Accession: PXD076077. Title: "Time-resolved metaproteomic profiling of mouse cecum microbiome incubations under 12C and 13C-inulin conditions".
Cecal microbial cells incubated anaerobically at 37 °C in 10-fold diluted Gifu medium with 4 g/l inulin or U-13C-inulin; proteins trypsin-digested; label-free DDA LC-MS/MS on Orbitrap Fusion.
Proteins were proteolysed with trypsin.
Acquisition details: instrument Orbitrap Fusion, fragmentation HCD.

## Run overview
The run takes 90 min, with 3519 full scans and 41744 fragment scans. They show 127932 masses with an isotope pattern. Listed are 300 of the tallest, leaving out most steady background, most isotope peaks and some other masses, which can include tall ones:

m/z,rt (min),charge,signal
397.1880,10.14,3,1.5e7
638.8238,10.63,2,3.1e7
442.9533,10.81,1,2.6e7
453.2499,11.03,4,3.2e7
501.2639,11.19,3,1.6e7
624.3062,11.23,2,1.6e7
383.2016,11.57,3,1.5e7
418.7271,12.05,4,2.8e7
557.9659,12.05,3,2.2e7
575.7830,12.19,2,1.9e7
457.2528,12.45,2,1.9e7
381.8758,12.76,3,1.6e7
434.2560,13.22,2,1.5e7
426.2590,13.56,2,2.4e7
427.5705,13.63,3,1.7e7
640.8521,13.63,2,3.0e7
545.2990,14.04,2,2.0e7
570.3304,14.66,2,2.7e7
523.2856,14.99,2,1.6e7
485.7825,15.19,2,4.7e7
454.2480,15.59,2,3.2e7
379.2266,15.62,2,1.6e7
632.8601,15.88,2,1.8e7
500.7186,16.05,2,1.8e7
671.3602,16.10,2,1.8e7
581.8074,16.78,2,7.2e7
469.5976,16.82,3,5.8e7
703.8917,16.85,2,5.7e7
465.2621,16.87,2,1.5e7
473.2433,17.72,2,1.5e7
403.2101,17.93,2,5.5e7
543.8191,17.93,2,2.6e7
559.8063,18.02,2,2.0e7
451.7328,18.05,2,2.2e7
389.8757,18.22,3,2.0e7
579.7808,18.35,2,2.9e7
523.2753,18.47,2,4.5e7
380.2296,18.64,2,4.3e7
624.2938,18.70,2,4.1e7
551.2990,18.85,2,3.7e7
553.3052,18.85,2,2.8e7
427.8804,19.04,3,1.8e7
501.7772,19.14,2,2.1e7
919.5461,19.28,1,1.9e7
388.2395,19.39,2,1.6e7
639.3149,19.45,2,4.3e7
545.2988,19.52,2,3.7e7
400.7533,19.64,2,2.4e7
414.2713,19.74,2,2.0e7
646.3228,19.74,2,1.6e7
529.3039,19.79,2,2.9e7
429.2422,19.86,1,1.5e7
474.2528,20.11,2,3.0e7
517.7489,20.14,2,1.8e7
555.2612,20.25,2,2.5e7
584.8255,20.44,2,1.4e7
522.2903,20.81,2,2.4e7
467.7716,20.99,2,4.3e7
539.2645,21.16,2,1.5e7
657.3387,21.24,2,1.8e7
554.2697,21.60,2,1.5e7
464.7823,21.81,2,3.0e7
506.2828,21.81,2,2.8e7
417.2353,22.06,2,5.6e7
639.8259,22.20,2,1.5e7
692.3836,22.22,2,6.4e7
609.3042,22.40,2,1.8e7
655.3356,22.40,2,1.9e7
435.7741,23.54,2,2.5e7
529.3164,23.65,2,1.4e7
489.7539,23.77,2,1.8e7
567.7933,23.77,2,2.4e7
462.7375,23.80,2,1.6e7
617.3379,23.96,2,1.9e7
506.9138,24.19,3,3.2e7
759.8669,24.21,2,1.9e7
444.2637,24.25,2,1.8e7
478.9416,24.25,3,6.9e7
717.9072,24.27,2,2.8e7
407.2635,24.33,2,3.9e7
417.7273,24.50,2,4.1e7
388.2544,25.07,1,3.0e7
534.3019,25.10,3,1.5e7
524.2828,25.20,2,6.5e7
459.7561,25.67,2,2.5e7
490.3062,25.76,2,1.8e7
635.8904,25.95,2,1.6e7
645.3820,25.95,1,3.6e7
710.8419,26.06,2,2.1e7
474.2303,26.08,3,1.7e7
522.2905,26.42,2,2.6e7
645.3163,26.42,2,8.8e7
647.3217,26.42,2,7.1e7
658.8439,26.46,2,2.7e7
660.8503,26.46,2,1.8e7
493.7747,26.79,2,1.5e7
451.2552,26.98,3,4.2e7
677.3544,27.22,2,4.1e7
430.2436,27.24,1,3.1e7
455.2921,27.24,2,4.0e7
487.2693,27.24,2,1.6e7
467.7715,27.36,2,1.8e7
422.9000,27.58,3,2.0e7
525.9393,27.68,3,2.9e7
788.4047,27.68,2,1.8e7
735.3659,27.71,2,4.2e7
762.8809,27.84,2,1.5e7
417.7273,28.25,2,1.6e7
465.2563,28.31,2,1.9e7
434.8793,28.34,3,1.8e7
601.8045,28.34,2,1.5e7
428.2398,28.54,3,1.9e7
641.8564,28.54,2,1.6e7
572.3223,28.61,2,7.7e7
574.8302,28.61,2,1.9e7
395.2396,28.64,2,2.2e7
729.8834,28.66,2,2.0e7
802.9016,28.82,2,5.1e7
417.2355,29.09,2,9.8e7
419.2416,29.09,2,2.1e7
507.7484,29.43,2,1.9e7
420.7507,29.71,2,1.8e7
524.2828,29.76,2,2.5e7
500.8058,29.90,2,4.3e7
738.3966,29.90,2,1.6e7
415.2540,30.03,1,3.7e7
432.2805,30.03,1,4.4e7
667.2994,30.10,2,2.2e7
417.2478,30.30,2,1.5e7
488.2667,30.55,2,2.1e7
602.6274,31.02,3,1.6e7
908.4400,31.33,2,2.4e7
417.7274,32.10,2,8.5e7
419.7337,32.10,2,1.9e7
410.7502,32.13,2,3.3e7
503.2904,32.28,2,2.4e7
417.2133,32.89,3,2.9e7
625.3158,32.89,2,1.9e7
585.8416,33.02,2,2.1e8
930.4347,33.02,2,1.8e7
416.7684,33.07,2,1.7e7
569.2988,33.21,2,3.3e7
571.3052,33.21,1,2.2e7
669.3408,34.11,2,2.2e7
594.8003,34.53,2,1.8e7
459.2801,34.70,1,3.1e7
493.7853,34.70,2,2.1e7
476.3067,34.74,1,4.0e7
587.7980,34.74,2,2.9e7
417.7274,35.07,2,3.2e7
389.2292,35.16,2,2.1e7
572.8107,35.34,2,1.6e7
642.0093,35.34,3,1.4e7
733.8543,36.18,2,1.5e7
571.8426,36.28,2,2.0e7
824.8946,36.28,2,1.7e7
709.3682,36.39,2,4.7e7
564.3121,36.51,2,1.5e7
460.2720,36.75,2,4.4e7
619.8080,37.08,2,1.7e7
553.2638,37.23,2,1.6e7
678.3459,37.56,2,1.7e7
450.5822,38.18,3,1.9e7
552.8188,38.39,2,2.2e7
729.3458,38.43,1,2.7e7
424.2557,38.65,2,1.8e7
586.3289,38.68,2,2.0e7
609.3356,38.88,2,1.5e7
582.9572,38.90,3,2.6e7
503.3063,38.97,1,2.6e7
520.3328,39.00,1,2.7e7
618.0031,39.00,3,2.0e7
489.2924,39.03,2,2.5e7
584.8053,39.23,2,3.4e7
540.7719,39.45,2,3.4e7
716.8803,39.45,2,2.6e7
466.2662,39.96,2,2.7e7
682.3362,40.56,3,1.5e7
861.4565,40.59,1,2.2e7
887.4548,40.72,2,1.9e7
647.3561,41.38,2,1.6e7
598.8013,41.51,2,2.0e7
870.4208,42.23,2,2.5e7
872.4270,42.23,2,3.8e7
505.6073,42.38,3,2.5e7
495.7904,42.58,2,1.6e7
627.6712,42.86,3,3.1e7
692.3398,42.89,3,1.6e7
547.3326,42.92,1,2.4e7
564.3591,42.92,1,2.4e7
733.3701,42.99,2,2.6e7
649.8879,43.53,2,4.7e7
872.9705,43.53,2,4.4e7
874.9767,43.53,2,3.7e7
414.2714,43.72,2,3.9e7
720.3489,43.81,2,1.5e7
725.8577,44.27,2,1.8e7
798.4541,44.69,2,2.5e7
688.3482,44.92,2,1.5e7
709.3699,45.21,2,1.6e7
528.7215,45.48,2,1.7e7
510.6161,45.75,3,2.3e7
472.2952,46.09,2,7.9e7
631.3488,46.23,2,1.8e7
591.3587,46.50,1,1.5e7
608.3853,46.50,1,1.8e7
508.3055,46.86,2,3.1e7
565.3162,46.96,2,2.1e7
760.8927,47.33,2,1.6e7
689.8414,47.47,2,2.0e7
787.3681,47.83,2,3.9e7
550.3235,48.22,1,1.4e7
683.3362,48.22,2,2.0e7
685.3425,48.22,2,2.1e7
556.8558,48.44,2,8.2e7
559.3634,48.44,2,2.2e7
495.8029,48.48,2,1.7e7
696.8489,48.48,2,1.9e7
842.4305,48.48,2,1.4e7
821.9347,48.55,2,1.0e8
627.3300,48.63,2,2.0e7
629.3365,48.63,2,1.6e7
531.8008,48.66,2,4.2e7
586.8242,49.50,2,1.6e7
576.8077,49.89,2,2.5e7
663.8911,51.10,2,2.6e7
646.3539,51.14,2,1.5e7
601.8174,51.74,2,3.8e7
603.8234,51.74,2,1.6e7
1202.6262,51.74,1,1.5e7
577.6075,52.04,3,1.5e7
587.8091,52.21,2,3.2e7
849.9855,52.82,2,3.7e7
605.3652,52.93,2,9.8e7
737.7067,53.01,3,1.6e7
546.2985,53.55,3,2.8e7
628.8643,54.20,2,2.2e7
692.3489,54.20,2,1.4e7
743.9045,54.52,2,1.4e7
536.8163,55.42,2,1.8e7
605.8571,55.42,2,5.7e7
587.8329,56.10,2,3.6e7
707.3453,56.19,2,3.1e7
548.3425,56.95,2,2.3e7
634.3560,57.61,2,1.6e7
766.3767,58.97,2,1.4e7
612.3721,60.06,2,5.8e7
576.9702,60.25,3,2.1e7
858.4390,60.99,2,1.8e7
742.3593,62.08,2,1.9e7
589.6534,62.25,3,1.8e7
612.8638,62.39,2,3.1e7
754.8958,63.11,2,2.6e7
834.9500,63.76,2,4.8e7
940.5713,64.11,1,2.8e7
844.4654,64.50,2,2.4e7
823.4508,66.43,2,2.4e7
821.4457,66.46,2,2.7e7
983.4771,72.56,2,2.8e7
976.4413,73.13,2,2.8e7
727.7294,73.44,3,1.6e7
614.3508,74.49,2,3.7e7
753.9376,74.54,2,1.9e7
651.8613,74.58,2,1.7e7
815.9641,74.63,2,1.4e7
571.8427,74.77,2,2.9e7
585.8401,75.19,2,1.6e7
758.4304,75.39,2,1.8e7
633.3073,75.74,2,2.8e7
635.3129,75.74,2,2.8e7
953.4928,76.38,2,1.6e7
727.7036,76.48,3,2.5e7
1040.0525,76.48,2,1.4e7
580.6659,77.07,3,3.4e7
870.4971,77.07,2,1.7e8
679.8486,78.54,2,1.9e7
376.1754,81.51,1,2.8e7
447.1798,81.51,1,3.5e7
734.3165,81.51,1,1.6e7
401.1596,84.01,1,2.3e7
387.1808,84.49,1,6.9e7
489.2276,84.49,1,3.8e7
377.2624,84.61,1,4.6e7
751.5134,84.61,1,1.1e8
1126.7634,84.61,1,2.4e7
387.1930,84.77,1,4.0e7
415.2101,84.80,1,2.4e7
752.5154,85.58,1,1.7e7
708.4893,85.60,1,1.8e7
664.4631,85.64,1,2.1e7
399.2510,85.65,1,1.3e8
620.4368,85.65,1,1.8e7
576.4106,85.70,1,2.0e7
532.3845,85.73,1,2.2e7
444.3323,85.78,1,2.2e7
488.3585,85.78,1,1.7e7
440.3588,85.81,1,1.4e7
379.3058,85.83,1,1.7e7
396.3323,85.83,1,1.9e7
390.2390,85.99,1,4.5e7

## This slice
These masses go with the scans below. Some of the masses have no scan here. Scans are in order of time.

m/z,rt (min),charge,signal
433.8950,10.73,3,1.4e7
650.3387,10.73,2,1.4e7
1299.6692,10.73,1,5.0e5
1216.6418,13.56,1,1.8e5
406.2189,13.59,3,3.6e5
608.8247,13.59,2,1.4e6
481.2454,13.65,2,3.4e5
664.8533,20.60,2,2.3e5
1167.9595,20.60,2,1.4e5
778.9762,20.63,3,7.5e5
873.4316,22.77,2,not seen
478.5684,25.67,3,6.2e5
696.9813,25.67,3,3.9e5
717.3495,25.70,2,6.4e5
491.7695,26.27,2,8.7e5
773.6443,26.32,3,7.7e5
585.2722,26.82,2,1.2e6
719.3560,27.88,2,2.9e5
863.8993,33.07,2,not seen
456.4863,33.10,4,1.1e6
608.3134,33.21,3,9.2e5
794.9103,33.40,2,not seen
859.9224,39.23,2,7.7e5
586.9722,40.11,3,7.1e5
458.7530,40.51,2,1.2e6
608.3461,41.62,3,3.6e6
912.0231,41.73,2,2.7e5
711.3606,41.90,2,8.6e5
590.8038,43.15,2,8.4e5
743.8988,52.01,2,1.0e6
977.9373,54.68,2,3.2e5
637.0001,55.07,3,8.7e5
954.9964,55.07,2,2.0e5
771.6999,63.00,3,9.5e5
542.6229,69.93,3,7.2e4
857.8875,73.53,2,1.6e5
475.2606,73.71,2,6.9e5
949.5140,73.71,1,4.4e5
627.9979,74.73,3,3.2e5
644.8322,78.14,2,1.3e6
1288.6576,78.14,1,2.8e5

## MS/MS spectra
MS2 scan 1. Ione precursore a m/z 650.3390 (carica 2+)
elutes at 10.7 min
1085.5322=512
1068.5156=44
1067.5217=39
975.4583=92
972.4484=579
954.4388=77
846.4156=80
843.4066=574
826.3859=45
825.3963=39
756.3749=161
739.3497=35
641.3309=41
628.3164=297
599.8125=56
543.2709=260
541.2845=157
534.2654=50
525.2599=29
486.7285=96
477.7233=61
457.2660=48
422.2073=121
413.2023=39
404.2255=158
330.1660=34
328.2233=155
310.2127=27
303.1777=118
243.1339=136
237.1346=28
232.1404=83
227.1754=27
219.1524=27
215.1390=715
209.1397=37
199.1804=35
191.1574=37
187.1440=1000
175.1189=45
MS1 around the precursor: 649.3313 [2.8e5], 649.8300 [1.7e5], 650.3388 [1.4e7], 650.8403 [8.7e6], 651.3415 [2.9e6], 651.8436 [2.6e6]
Likeliest peptide: TLLESQSHTAGR (near certain, 99%)
Fragment matches: 175.1189: y1, 187.1440: a2, 199.1804: internal LL-CO, 215.1390: b2, 227.1754: internal LL, 232.1404: y2, 243.1339: internal LE, 303.1777: y3, 310.2127: b3-H2O, 328.2233: b3, 330.1660: internal LES, 404.2255: y4, 413.2023: y8-H2O++, 422.2073: y8++, 457.2660: b4, 477.7233: y9-H2O++, 486.7285: y9++, 534.2654: y10-H2O++, 541.2845: y5, 543.2709: y10++, 599.8125: y11++, 628.3164: y6, 641.3309: precursor-H2O++, 739.3497: y7-NH3, 756.3749: y7, 825.3963: y8-H2O, 826.3859: y8-NH3, 843.4066: y8, 954.4388: y9-H2O, 972.4484: y9, 1067.5217: y10-H2O, 1068.5156: y10-H2O 13C, 1085.5322: y10

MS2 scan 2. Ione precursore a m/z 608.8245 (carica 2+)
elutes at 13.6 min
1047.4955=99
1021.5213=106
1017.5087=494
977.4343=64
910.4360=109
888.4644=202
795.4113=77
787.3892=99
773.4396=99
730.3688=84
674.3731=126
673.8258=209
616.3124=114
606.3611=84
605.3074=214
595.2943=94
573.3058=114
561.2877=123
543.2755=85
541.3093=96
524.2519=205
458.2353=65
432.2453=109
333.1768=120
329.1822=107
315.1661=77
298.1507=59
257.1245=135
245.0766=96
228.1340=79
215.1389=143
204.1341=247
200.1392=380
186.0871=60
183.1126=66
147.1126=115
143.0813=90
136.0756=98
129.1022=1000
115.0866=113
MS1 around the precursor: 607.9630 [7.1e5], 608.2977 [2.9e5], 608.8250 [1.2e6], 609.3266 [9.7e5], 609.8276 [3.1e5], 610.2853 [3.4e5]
Likeliest peptide: AKEDVIEVEGK (near certain, 99%)
Fragment matches: 129.1022: y1-H2O, 147.1126: y1, 183.1126: b2-NH3, 200.1392: b2, 204.1341: y2, 245.0766: internal ED, 315.1661: y3-H2O, 329.1822: b3, 333.1768: y3, 432.2453: y4, 543.2755: b5, 561.2877: y5, 573.3058: y10++, 674.3731: y6, 773.4396: y7, 888.4644: y8, 1017.5087: y9

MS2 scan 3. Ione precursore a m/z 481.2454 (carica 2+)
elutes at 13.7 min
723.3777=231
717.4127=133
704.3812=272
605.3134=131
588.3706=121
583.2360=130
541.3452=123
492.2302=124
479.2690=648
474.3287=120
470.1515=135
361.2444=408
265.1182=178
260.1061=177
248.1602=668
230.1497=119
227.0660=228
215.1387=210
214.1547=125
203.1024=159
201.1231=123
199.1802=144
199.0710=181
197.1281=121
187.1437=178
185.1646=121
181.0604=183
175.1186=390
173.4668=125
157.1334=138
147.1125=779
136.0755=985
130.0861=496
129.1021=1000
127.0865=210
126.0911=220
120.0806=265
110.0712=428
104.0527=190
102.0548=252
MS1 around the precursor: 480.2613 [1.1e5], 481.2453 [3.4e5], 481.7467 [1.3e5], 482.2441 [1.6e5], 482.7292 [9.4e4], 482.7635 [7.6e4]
Likeliest peptide: EDENIITK (near certain, 99%)
Fragment matches: 102.0548: a1, 129.1021: y1-H2O, 130.0861: y1-NH3, 147.1125: y1, 227.0660: b2-H2O, 230.1497: y2-H2O, 248.1602: y2, 361.2444: y3, 470.1515: b4-H2O, 474.3287: y4, 583.2360: b5-H2O, 588.3706: y5, 717.4127: y6

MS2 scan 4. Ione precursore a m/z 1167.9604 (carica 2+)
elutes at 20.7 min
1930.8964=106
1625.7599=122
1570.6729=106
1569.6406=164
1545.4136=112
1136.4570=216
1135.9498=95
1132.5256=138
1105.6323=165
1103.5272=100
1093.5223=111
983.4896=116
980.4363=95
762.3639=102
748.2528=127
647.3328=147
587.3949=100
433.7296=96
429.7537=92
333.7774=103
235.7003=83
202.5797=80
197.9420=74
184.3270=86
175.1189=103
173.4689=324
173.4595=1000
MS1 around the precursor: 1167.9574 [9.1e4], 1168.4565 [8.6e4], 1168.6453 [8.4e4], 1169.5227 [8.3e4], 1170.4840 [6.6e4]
Likeliest peptide: GMGTC[Carbamidomethyl]C[Carbamidomethyl]VSGC[Carbamidomethyl]GDIAM[Oxidation]DEENKK (very likely, 90%)
Fragment matches: 647.3328: y5, 748.2528: b7-H2O, 762.3639: y6, 980.4363: y8, 1093.5223: y9, 1569.6406: y14

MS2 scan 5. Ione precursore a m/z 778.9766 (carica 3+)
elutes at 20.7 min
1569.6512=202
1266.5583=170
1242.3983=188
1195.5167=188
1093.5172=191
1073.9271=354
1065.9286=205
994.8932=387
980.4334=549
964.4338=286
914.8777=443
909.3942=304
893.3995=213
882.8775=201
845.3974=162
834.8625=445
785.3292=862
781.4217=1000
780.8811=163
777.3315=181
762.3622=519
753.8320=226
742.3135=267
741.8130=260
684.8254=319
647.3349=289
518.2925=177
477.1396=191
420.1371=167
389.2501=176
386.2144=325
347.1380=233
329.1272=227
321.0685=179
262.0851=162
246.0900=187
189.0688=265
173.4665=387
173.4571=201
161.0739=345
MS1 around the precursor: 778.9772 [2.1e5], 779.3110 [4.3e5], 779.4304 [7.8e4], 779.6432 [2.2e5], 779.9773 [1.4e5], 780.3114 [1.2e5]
Same neutral mass as scan 4, in a different charge state and at about the same time. Recurring here: that scan's y5, y6, y8, y9 and y14.
Likeliest peptide: GMGTC[Carbamidomethyl]C[Carbamidomethyl]VSGC[Carbamidomethyl]GDIAM[Oxidation]DEENKK (near certain, 99%)
Fragment matches: 161.0739: a2, 189.0688: b2, 246.0900: b3, 262.0851: internal TC[Carbamidomethyl], 321.0685: internal C[Carbamidomethyl]C[Carbamidomethyl], 329.1272: b4-H2O, 347.1380: b4, 389.2501: y3, 420.1371: internal C[Carbamidomethyl]C[Carbamidomethyl]V, 518.2925: y4, 647.3349: y5, 741.8130: y13++, 742.3135: y13++ 13C, 762.3622: y6, 785.3292: y14++, 834.8625: y15++, 845.3974: y7-CH4SO, 882.8775: y16-CH4SO++, 909.3942: y7, 914.8777: y16++, 980.4334: y8, 994.8932: y17++, 1073.9271: y19++, 1093.5172: y9, 1242.3983: b12, 1569.6512: y14

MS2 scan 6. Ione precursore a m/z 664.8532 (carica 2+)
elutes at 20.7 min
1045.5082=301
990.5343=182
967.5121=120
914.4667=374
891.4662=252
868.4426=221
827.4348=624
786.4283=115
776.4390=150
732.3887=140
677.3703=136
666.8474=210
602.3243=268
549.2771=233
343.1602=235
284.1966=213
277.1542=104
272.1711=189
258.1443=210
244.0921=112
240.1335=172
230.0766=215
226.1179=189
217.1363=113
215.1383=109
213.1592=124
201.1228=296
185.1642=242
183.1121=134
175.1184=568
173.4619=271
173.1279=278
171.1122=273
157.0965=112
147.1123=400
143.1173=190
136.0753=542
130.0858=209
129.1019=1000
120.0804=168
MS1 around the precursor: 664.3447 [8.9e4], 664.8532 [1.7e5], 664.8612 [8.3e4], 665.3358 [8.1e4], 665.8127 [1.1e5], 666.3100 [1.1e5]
Likeliest peptide: VAIMSPQPQTTR (very likely, 95%)
Fragment matches: 143.1173: a2, 171.1122: b2, 175.1184: y1, 284.1966: b3, 602.3243: y5, 827.4348: y7, 914.4667: y8, 1045.5082: y9

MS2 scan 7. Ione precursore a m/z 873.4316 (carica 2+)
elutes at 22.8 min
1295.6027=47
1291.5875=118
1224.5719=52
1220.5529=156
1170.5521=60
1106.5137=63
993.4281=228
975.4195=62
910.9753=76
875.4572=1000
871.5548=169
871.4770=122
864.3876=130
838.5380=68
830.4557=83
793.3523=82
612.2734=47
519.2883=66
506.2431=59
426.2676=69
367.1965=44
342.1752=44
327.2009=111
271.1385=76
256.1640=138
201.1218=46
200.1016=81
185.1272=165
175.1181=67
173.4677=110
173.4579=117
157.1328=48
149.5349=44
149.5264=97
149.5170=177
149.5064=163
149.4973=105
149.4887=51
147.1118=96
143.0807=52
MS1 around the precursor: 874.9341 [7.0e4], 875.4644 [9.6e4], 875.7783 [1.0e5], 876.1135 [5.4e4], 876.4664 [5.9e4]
Likeliest peptide: LAAAQANIEAGTETEEK (near certain, 99%)
Fragment matches: 147.1118: y1, 157.1328: a2, 185.1272: b2, 256.1640: b3, 271.1385: internal AAQ, 327.2009: b4, 342.1752: internal AAAQ, 506.2431: y4, 793.3523: y7, 864.3876: y8, 975.4195: y9-H2O, 993.4281: y9, 1106.5137: y10, 1220.5529: y11, 1291.5875: y12

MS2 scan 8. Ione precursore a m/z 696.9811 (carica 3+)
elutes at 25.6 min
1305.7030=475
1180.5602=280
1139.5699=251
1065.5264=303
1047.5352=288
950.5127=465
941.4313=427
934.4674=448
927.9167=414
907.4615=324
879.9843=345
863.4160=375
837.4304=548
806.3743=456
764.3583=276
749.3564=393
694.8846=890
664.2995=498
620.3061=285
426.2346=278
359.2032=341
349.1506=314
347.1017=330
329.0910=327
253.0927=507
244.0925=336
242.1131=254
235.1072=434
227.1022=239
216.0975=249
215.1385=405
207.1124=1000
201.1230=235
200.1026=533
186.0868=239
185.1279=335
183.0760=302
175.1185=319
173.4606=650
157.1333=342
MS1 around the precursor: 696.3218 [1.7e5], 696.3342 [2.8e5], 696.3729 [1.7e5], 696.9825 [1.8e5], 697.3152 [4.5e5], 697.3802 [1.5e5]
Likeliest peptide: YANENGLM[Oxidation]DGTSADKFSPR (near certain, 99%)
Fragment matches: 175.1185: y1, 207.1124: a2, 235.1072: b2, 349.1506: b3, 359.2032: y3, 664.2995: y12++, 749.3564: y14++, 806.3743: y15++, 907.4615: y8, 927.9167: y17++, 1065.5264: y10, 1180.5602: y11

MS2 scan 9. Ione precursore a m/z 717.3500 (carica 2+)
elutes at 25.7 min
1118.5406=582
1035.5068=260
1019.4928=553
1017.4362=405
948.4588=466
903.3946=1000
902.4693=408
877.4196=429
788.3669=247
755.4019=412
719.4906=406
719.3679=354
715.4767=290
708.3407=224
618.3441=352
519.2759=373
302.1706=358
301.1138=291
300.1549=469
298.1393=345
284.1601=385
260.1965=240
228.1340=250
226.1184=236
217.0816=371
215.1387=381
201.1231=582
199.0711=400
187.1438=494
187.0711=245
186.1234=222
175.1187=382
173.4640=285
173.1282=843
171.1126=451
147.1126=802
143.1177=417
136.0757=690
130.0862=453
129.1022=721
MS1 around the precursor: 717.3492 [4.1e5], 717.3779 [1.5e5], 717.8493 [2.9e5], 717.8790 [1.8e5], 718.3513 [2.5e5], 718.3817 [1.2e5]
Likeliest peptide: ESVSEFHVGDTVK (near certain, 99%)
Fragment matches: 129.1022: y1-H2O, 130.0862: y1-NH3, 147.1126: y1, 199.0711: b2-H2O, 217.0816: b2, 298.1393: b3-H2O, 519.2759: y5, 618.3441: y6, 708.3407: precursor-H2O++, 755.4019: y7, 902.4693: y8, 1118.5406: y10

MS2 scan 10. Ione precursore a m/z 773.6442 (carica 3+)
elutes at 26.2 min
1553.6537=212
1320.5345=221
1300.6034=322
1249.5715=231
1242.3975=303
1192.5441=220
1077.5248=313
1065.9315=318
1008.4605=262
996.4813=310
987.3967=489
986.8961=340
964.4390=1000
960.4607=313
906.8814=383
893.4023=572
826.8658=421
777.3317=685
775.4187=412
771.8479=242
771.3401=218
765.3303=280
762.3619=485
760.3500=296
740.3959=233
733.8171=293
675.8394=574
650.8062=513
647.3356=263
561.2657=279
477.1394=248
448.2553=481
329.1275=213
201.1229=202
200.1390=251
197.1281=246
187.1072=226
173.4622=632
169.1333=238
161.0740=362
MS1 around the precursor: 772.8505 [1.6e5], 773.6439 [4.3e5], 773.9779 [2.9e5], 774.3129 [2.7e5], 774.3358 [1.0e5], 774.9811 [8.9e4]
Compared with scan 4, the neutral mass is about 16.00 Da lighter. Recurring here: that scan's y5 and y6. Shifted by that mass: scan 4's y8 to 964.4390, y9 to 1077.5248, y14 to 1553.6537.
Likeliest peptide: GMGTC[Carbamidomethyl]C[Carbamidomethyl]VSGC[Carbamidomethyl]GDIAMDEENKK (near certain, 99%)
Fragment matches: 161.0740: a2, 187.1072: internal VS, 329.1275: b4-H2O, 647.3356: y5, 733.8171: y13++, 762.3619: y6, 777.3317: y14++, 826.8658: y15++, 893.4023: y7, 906.8814: y16++, 964.4390: y8, 986.8961: y17++, 987.3967: y17++ 13C, 1065.9315: y19++, 1077.5248: y9, 1192.5441: y10, 1242.3975: b12, 1249.5715: y11, 1553.6537: y14

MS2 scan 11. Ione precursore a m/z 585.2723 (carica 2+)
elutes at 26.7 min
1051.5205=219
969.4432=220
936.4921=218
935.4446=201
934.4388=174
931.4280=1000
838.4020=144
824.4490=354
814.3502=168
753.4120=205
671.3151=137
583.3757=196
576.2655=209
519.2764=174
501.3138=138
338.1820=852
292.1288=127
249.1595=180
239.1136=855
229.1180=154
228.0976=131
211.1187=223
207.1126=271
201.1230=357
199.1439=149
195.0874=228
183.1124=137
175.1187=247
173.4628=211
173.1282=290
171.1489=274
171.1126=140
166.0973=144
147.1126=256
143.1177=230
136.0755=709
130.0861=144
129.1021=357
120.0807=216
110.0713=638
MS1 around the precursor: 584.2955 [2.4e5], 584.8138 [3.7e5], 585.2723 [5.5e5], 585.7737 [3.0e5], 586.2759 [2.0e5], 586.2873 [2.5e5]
Likeliest peptide: HTPFFSDYR (long shot, 35%)
Fragment matches: 110.0713: Imm-H, 120.0807: Imm-F, 136.0755: Imm-Y, 175.1187: y1, 211.1187: a2, 239.1136: b2, 338.1820: y2, 576.2655: precursor-H2O++, 814.3502: b7-H2O, 931.4280: y7

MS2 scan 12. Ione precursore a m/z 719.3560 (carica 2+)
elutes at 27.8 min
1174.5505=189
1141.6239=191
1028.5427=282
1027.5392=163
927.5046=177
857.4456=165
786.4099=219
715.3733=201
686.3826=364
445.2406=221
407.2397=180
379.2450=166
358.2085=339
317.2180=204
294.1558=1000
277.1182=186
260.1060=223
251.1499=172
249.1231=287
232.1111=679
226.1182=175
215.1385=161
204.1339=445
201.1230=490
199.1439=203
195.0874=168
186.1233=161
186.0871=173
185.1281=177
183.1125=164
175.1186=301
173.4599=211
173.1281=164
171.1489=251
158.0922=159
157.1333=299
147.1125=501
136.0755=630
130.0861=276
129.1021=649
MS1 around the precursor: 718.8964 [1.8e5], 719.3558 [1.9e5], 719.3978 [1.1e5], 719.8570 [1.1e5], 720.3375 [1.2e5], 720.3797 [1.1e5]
Likeliest peptide: FESM[Oxidation]QIGLASPNK (very likely, 90%)
Fragment matches: 129.1021: y1-H2O, 130.0861: y1-NH3, 147.1125: y1, 249.1231: a2, 277.1182: b2, 358.2085: y3, 445.2406: y4, 686.3826: y7

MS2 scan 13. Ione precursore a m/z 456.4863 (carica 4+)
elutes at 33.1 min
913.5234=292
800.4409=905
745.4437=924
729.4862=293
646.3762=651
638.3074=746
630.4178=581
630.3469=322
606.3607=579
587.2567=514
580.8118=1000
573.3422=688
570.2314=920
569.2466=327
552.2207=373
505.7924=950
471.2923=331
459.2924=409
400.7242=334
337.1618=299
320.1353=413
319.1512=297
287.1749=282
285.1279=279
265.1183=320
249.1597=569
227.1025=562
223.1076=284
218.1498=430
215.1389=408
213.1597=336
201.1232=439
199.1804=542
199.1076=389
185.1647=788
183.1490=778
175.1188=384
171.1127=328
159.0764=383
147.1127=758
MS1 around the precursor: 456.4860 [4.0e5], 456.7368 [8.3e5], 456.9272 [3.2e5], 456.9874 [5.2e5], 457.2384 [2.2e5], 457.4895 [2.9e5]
Likeliest peptide: QAHYSPEPLGHFGLAAK (near certain, 99%)
Fragment matches: 147.1127: y1, 201.1232: y2-NH3, 218.1498: y2, 285.1279: b5-H2O++, 319.1512: b3-H2O, 320.1353: b3-NH3, 337.1618: b3, 400.7242: y8++, 459.2924: y5, 505.7924: y10++, 569.2466: b5-H2O, 570.2314: b5-NH3, 587.2567: b5, 606.3607: y6, 800.4409: y8, 913.5234: y9

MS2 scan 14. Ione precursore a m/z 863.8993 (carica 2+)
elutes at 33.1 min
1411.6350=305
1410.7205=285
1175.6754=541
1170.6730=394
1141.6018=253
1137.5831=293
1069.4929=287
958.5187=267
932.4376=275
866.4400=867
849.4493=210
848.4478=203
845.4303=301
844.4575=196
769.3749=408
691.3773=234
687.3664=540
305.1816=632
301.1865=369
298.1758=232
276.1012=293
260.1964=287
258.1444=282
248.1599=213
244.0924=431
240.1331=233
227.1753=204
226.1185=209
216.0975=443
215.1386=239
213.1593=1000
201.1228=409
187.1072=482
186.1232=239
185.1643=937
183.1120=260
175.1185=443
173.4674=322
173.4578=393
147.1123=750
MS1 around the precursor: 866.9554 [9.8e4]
Likeliest peptide: DVNETVHYVYSDGTK (very likely, 90%)
Fragment matches: 147.1123: y1, 187.1072: a2, 248.1599: y2, 305.1816: y3, 769.3749: y7, 932.4376: y8, 1069.4929: y9

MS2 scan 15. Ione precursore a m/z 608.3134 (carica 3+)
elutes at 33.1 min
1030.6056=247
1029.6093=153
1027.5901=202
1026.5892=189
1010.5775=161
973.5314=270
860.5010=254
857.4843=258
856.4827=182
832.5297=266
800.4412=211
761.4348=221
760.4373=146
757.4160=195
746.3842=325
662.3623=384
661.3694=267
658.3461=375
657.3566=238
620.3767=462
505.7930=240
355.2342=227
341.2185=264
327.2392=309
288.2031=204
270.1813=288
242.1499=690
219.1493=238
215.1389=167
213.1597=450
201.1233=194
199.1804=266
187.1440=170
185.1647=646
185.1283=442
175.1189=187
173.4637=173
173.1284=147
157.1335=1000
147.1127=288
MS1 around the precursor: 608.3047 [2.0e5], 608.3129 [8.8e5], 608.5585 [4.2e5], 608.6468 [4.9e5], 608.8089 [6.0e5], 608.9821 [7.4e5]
Same neutral mass as scan 13, in a different charge state and at about the same time. Shared peaks include scan 13's y1, y8 and y10++.
Likeliest peptide: QAHYSPEPLGHFGLAAK (very likely, 90%)
Fragment matches: 147.1127: y1, 201.1233: y2-NH3, 505.7930: y10++, 662.3623: y13++, 800.4412: y8, 1010.5775: y10

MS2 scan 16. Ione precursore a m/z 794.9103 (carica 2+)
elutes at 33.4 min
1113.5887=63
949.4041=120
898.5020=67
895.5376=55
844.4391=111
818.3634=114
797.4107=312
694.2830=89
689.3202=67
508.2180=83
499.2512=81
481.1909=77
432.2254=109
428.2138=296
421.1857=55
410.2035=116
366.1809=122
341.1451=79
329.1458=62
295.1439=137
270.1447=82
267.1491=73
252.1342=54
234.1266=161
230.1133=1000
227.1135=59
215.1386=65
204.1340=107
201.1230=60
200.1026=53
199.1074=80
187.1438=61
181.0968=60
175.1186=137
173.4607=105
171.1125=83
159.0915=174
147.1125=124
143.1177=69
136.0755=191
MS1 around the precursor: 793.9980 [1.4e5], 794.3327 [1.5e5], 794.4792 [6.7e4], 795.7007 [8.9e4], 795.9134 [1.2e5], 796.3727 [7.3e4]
Likeliest peptide: RNEILAVVGESGC[Carbamidomethyl]GK (very likely, 90%)
Fragment matches: 147.1125: y1, 204.1340: y2, 421.1857: y4, 508.2180: y5, 694.2830: y7, 895.5376: b8

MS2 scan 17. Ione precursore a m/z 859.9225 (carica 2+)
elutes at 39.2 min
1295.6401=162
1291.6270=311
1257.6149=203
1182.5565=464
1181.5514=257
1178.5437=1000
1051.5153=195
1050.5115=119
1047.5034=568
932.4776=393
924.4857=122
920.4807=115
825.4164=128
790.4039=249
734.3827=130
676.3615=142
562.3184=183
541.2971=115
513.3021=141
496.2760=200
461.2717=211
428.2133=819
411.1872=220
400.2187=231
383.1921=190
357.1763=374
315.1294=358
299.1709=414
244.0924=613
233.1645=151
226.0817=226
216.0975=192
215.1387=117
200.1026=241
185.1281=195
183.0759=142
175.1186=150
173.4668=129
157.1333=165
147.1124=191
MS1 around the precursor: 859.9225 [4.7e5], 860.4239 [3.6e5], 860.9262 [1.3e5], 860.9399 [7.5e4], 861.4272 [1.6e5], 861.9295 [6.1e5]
Likeliest peptide: LANEIMDAANNTGSAVK (very likely, 90%); alternatively LANEIMDAANNTGASVK (long shot, 10%)
Fragment matches under the best match: 147.1124: y1, 157.1333: a2, 185.1281: b2, 216.0975: internal NT, 226.0817: internal NE-H2O, 244.0924: internal NE, 299.1709: b3, 315.1294: internal ANE, 357.1763: internal NEI, 400.2187: a4, 411.1872: b4-NH3, 428.2133: b4, 461.2717: y5, 513.3021: a5, 541.2971: b5, 562.3184: y6, 676.3615: y7, 790.4039: y8, 932.4776: y10, 1047.5034: y11, 1178.5437: y12, 1291.6270: y13

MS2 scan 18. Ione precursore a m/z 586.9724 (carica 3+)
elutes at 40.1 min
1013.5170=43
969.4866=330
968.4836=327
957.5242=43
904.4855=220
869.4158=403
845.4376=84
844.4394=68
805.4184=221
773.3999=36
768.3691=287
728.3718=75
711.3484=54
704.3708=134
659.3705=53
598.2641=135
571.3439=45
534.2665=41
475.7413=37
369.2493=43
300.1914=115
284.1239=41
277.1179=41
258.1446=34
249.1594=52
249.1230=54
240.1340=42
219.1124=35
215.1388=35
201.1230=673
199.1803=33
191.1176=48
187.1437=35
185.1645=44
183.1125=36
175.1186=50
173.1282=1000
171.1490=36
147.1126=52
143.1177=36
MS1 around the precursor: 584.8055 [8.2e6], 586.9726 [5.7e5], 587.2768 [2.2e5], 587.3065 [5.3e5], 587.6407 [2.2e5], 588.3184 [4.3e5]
Likeliest peptide: EGGFNKLPADAAEAIQK (very likely, 90%)
Fragment matches: 147.1126: y1, 258.1446: y2-NH3, 659.3705: y6, 728.3718: b7-H2O, 845.4376: y8, 1013.5170: y10

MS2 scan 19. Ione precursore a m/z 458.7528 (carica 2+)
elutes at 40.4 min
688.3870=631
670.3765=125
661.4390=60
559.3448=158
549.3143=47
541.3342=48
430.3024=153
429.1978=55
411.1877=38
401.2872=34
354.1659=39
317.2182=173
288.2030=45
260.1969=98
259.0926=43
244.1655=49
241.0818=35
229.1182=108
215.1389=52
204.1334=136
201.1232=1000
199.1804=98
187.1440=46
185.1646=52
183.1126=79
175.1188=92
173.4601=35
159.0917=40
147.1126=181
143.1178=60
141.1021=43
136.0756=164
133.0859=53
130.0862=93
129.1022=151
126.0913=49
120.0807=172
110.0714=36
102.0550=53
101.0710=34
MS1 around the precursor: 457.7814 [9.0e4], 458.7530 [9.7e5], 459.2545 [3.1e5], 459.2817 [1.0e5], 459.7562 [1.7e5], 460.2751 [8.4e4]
Likeliest peptide: DLEELGLK (near certain, 98%)
Fragment matches: 102.0550: Imm-E, 129.1022: y1-H2O, 130.0862: y1-NH3, 147.1126: y1, 201.1232: a2, 229.1182: b2, 241.0818: internal EE-H2O, 259.0926: internal EE, 260.1969: y2, 317.2182: y3, 429.1978: internal EELG, 430.3024: y4, 541.3342: y5-H2O, 559.3448: y5, 670.3765: y6-H2O, 688.3870: y6

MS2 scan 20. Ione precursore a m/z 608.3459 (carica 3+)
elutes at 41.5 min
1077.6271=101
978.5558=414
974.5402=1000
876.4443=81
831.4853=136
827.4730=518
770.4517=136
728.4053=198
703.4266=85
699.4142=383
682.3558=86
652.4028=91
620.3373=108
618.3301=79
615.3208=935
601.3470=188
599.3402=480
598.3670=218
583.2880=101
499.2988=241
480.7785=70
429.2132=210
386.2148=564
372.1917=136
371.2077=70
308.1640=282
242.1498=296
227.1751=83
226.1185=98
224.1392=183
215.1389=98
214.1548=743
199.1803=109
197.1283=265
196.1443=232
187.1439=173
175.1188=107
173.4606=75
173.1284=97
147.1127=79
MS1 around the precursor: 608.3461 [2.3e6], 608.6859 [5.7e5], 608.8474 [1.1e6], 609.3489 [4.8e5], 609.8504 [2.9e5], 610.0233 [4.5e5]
Likeliest peptide: DKPVVIVGTSVLPQGSAR (very likely, 85%)
Fragment matches: 175.1188: y1, 226.1185: b2-H2O, 308.1640: y6++, 615.3208: y6, 652.4028: b6, 728.4053: y7, 827.4730: y8, 978.5558: b10-H2O, 1077.6271: b11-H2O

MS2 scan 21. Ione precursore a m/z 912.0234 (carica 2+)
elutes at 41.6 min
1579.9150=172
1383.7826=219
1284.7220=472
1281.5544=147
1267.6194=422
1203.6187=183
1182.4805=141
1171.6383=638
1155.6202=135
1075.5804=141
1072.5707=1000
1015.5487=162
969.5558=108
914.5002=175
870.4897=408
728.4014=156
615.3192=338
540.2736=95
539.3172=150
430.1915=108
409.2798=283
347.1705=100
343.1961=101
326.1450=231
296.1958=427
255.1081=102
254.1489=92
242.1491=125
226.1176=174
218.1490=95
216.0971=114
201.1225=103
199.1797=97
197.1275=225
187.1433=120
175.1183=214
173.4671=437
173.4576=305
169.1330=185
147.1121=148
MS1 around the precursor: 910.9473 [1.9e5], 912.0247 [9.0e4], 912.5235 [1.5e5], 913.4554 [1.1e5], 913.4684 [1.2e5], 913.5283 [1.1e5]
Same neutral mass as scan 20, at another charge and at about the same time. The peaks in common include that scan's y1, y6 and y7.
Likeliest peptide: DKPVVIVGTSVLPQGSAR (near certain, 99%)
Fragment matches: 169.1330: internal PV-CO, 175.1183: y1, 197.1275: internal PV, 216.0971: internal GSA, 226.1176: b2-H2O, 296.1958: internal PVV, 409.2798: internal PVVI, 539.3172: b5, 615.3192: y6, 728.4014: y7, 914.5002: y9, 1015.5487: y10, 1072.5707: y11, 1171.6383: y12, 1284.7220: y13, 1383.7826: y14, 1579.9150: y16

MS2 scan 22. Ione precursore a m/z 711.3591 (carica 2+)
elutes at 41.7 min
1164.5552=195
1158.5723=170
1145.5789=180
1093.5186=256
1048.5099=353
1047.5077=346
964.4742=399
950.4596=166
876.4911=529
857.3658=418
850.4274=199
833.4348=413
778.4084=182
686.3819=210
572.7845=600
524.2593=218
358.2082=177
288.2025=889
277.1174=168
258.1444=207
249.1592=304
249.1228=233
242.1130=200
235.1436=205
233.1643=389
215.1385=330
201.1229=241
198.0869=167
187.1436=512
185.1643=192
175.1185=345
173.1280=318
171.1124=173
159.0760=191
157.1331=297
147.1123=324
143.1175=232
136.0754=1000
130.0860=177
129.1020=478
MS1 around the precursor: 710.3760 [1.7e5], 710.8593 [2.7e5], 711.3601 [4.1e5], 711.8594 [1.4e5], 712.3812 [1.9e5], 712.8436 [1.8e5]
Compared with scan 12, the neutral mass is about 15.99 Da lighter. The peaks in common include scan 12's b2, y1, y3 and y7.
Likeliest peptide: FESMQIGLASPNK (very likely, 90%)
Fragment matches: 129.1020: y1-H2O, 130.0860: y1-NH3, 147.1123: y1, 249.1228: a2, 277.1174: b2, 358.2082: y3, 686.3819: y7
Probable co-eluting peptide: TGTAEMSSILEER, charge 2, m/z 712.34; its peaks: 159.0760: b2, 175.1185: y1, 833.4348: y7, 964.4742: y8, 1093.5186: y9, 1164.5552: y10

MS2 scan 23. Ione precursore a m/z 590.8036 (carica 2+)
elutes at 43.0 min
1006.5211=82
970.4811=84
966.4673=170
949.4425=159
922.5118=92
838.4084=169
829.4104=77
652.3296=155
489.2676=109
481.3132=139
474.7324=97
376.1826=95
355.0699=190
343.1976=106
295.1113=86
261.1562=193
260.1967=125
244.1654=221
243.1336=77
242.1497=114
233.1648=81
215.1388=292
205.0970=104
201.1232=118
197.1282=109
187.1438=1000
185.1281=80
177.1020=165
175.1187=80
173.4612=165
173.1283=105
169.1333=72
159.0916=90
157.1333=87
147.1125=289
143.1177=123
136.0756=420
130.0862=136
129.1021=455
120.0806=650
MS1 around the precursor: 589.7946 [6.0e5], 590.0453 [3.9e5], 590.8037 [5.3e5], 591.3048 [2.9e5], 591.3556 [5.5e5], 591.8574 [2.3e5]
Likeliest peptide: TIQWYLDNK (near certain, 99%)
Fragment matches: 129.1021: y1-H2O, 130.0862: y1-NH3, 136.0756: Imm-Y, 147.1125: y1, 159.0916: Imm-W, 187.1438: a2, 197.1282: b2-H2O, 215.1388: b2, 242.1497: internal IQ, 261.1562: y2, 343.1976: b3, 376.1826: y3, 474.7324: y7-H2O++, 489.2676: y4, 652.3296: y5, 838.4084: y6, 949.4425: y7-NH3, 966.4673: y7

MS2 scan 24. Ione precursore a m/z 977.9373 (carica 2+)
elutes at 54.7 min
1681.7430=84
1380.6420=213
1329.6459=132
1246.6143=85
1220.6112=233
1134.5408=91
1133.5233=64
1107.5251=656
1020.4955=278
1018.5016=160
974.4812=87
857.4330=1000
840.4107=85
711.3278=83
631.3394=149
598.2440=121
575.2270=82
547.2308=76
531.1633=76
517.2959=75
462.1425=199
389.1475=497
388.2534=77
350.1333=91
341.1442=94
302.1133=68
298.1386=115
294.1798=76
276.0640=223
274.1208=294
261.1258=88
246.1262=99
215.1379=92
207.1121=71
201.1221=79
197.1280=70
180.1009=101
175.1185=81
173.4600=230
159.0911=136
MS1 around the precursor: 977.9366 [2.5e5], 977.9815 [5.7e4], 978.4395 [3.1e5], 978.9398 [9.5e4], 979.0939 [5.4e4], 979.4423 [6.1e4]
Likeliest peptide: LC[Carbamidomethyl]DWC[Carbamidomethyl]ISYPENEQLK (near certain, 99%)
Fragment matches: 159.0911: Imm-W, 201.1221: internal IS, 246.1262: a2, 274.1208: b2, 276.0640: internal C[Carbamidomethyl]D, 302.1133: internal DW, 341.1442: internal PEN, 388.2534: y3, 389.1475: b3, 462.1425: internal C[Carbamidomethyl]DW, 517.2959: y4, 547.2308: a4, 575.2270: b4, 598.2440: internal PENEQ, 631.3394: y5, 711.3278: internal PENEQL, 840.4107: y7-NH3, 857.4330: y7, 1020.4955: y8, 1107.5251: y9, 1220.6112: y10, 1380.6420: y11, 1681.7430: y13

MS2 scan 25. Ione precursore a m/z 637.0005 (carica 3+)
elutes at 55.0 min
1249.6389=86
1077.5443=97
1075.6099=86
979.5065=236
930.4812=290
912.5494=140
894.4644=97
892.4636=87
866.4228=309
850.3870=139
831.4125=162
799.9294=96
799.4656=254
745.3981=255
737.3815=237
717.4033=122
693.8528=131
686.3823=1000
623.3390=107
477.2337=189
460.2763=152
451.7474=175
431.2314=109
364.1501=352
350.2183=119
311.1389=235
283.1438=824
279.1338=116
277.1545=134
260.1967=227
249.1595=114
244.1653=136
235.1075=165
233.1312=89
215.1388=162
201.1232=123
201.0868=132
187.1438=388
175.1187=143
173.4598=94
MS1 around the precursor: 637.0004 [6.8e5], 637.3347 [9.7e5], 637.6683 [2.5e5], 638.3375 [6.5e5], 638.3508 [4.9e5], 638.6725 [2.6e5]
Likeliest peptide: FYLVHNGVIENYAELK (near certain, 99%)
Fragment matches: 260.1967: y2, 283.1438: a2, 311.1389: b2, 350.2183: internal LVH, 364.1501: internal YAE, 460.2763: y4, 477.2337: internal YAEL, 623.3390: y5, 693.8528: y12++, 737.3815: y6, 799.9294: y14++, 831.4125: b7, 866.4228: y7, 930.4812: b8, 979.5065: y8, 1249.6389: y11

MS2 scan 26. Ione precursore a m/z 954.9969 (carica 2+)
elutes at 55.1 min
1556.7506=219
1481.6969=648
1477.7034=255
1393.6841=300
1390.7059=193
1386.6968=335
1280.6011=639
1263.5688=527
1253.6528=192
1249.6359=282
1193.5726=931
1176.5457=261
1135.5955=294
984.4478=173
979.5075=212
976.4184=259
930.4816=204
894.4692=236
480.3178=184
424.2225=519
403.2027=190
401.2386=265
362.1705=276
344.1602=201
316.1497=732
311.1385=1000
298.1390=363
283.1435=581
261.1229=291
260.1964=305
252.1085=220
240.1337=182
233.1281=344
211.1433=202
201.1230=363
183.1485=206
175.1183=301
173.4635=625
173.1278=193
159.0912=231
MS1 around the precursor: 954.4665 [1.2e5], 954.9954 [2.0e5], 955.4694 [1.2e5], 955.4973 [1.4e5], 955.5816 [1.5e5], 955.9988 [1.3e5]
The same neutral mass as scan 25, in a different charge state and at about the same time. Shared peaks include that scan's b2, b8, y2, y8 and y11.
Likeliest peptide: FYLVHNGVIENYAELK (very likely, 90%)
Fragment matches: 260.1964: y2, 283.1435: a2, 311.1385: b2, 424.2225: b3, 930.4816: b8, 979.5075: y8, 1135.5955: y10, 1249.6359: y11, 1386.6968: y12

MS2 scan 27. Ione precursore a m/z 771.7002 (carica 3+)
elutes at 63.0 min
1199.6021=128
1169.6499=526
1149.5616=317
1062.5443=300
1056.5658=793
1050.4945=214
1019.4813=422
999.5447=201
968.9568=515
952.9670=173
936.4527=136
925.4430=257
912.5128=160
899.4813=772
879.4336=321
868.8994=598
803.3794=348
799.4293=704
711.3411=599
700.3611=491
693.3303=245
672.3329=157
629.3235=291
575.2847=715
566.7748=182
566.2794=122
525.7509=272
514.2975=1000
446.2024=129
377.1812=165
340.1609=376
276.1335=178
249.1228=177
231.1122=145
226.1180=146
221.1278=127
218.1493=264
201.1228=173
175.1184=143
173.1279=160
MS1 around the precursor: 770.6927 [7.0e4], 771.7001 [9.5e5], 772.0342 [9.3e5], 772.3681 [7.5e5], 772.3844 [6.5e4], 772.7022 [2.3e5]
Likeliest peptide: AGFTSIMFDGSHYPIEENVAK (near certain, 99%)
Fragment matches: 201.1228: y2-NH3, 218.1493: y2, 276.1335: b3, 377.1812: b4, 446.2024: b5-H2O, 672.3329: y12++, 803.3794: y14++, 868.8994: y15++, 899.4813: y8, 925.4430: y16++, 968.9568: y17++, 1019.4813: y18++, 1062.5443: y9, 1199.6021: y10

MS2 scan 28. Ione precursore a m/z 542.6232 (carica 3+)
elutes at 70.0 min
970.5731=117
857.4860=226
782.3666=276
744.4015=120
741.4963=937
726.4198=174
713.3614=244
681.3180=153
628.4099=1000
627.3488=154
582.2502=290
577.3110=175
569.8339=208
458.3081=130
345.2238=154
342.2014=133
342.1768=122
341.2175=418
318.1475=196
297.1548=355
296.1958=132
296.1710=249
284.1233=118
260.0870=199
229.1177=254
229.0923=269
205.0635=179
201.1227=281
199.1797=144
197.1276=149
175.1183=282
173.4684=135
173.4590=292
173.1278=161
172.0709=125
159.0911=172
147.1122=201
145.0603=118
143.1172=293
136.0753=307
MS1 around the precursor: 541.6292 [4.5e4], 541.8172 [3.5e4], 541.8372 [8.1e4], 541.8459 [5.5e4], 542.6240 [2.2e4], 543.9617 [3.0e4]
Likeliest peptide: SGDIDPAIIEFIAHK (very likely, 90%)
Fragment matches: 145.0603: b2, 147.1122: y1, 260.0870: b3, 569.8339: y10++, 627.3488: y11++, 744.4015: y6, 857.4860: y7, 970.5731: y8

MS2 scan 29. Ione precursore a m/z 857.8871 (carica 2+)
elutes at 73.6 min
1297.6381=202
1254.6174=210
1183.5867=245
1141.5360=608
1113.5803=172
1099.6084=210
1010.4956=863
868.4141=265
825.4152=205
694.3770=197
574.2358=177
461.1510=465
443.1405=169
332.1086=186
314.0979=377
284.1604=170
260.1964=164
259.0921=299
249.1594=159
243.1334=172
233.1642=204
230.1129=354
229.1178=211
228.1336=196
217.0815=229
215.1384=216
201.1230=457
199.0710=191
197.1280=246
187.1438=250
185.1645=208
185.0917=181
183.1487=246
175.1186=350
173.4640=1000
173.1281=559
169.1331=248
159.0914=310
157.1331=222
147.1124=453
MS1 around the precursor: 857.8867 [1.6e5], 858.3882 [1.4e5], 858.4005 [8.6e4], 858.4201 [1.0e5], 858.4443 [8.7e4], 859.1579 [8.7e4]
Likeliest peptide: DSEELMGQMFTDAIK (near certain, 99%)
Fragment matches: 147.1124: y1, 260.1964: y2, 314.0979: b3-H2O, 332.1086: b3, 443.1405: b4-H2O, 461.1510: b4, 574.2358: b5, 694.3770: y6, 825.4152: y7, 1010.4956: y9, 1141.5360: y10, 1254.6174: y11

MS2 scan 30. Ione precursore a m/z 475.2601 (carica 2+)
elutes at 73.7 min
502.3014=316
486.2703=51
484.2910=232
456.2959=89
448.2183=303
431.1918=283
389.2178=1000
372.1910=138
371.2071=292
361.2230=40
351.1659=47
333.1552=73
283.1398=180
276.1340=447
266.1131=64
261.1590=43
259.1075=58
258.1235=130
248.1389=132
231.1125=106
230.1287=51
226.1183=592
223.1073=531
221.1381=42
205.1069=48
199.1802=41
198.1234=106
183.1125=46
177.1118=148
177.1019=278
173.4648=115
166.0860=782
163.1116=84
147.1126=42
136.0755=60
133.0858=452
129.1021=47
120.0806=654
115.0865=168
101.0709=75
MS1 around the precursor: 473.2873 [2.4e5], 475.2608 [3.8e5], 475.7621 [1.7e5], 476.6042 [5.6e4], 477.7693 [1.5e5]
Likeliest peptide: QFLIPQGF (near certain, 99%)
Fragment matches: 101.0709: a1, 120.0806: Imm-F, 166.0860: y1, 198.1234: internal PQ-CO, 223.1073: y2, 226.1183: internal PQ, 248.1389: a2, 258.1235: b2-H2O, 259.1075: b2-NH3, 261.1590: internal FL, 276.1340: b2, 283.1398: internal PQG, 333.1552: y3-H2O, 351.1659: y3, 361.2230: a3, 371.2071: b3-H2O, 372.1910: b3-NH3, 389.2178: b3, 431.1918: y4-NH3, 448.2183: y4, 484.2910: b4-H2O, 502.3014: b4

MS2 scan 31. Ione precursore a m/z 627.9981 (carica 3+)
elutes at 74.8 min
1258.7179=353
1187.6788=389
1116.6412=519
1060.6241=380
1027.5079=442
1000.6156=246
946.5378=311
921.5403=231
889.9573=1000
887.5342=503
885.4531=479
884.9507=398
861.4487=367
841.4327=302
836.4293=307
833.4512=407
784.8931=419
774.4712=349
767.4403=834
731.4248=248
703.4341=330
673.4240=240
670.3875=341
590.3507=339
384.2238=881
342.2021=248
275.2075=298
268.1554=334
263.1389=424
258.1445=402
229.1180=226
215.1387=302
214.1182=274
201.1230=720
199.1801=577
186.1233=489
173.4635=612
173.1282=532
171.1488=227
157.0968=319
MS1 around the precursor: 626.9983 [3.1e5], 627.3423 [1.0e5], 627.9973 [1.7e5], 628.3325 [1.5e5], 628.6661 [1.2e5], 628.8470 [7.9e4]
Likeliest peptide: LSIGTEHIDDIIADLEK (toss-up, 60%)
Fragment matches: 173.1282: a2, 201.1230: b2, 258.1445: y2-H2O, 342.2021: internal DII, 670.3875: y6-H2O, 784.8931: y14++, 833.4512: b8-H2O, 841.4327: y15++, 884.9507: y16++, 885.4531: y16++ 13C

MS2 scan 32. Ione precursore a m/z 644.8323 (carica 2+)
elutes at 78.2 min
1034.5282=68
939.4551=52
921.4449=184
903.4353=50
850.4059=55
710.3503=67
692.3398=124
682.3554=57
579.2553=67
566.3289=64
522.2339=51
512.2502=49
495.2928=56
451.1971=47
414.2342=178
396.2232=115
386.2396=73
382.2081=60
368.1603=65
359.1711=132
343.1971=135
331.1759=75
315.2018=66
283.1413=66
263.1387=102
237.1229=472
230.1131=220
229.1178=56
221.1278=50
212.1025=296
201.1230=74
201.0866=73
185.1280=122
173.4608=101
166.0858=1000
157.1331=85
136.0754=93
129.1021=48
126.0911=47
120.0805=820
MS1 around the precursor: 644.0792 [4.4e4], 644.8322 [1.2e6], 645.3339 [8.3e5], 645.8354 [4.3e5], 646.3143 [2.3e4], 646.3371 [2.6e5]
Likeliest peptide: GATFYGIGTALAF (very likely, 90%)
Fragment matches: 120.0805: Imm-F, 136.0754: Imm-Y, 157.1331: internal AL-CO, 166.0858: y1, 185.1280: internal AL, 212.1025: b3-H2O, 230.1131: b3, 237.1229: y2, 343.1971: internal IGTA, 359.1711: b4-H2O, 368.1603: internal FYG, 522.2339: b5-H2O, 579.2553: b6-H2O, 682.3554: a7, 692.3398: b7-H2O, 710.3503: b7, 850.4059: b9-H2O, 921.4449: b10-H2O, 939.4551: b10, 1034.5282: b11-H2O

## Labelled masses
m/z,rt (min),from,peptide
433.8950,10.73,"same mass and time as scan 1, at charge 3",TLLESQSHTAGR
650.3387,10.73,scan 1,TLLESQSHTAGR
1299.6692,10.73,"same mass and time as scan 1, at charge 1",TLLESQSHTAGR
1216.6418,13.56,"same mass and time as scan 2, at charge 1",AKEDVIEVEGK
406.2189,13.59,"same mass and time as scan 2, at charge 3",AKEDVIEVEGK
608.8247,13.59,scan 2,AKEDVIEVEGK
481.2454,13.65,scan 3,EDENIITK
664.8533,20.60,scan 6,VAIMSPQPQTTR
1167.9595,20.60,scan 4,GMGTC[Carbamidomethyl]C[Carbamidomethyl]VSGC[Carbamidomethyl]GDIAM[Oxidation]DEENKK
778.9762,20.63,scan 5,GMGTC[Carbamidomethyl]C[Carbamidomethyl]VSGC[Carbamidomethyl]GDIAM[Oxidation]DEENKK
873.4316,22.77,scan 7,LAAAQANIEAGTETEEK
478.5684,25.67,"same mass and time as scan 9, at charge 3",ESVSEFHVGDTVK
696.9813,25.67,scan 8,YANENGLM[Oxidation]DGTSADKFSPR
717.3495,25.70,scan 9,ESVSEFHVGDTVK
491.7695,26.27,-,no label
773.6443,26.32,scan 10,GMGTC[Carbamidomethyl]C[Carbamidomethyl]VSGC[Carbamidomethyl]GDIAMDEENKK
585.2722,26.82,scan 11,HTPFFSDYR (only a guess)
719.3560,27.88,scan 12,FESM[Oxidation]QIGLASPNK
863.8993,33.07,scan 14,DVNETVHYVYSDGTK
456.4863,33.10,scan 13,QAHYSPEPLGHFGLAAK
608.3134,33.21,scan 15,QAHYSPEPLGHFGLAAK
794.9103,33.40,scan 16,RNEILAVVGESGC[Carbamidomethyl]GK
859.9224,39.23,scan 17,LANEIMDAANNTGSAVK
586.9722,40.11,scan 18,EGGFNKLPADAAEAIQK
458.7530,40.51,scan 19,DLEELGLK
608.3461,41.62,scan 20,DKPVVIVGTSVLPQGSAR
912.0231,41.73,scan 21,DKPVVIVGTSVLPQGSAR
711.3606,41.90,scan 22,FESMQIGLASPNK
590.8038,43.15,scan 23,TIQWYLDNK
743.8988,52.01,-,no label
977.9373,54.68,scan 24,LC[Carbamidomethyl]DWC[Carbamidomethyl]ISYPENEQLK
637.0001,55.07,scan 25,FYLVHNGVIENYAELK
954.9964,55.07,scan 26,FYLVHNGVIENYAELK
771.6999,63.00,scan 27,AGFTSIMFDGSHYPIEENVAK
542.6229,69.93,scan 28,SGDIDPAIIEFIAHK
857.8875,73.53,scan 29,DSEELMGQMFTDAIK
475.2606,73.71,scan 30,QFLIPQGF
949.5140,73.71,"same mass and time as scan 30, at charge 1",QFLIPQGF
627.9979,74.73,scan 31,LSIGTEHIDDIIADLEK (uncertain)
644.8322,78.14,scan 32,GATFYGIGTALAF
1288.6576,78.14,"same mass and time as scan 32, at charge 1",GATFYGIGTALAF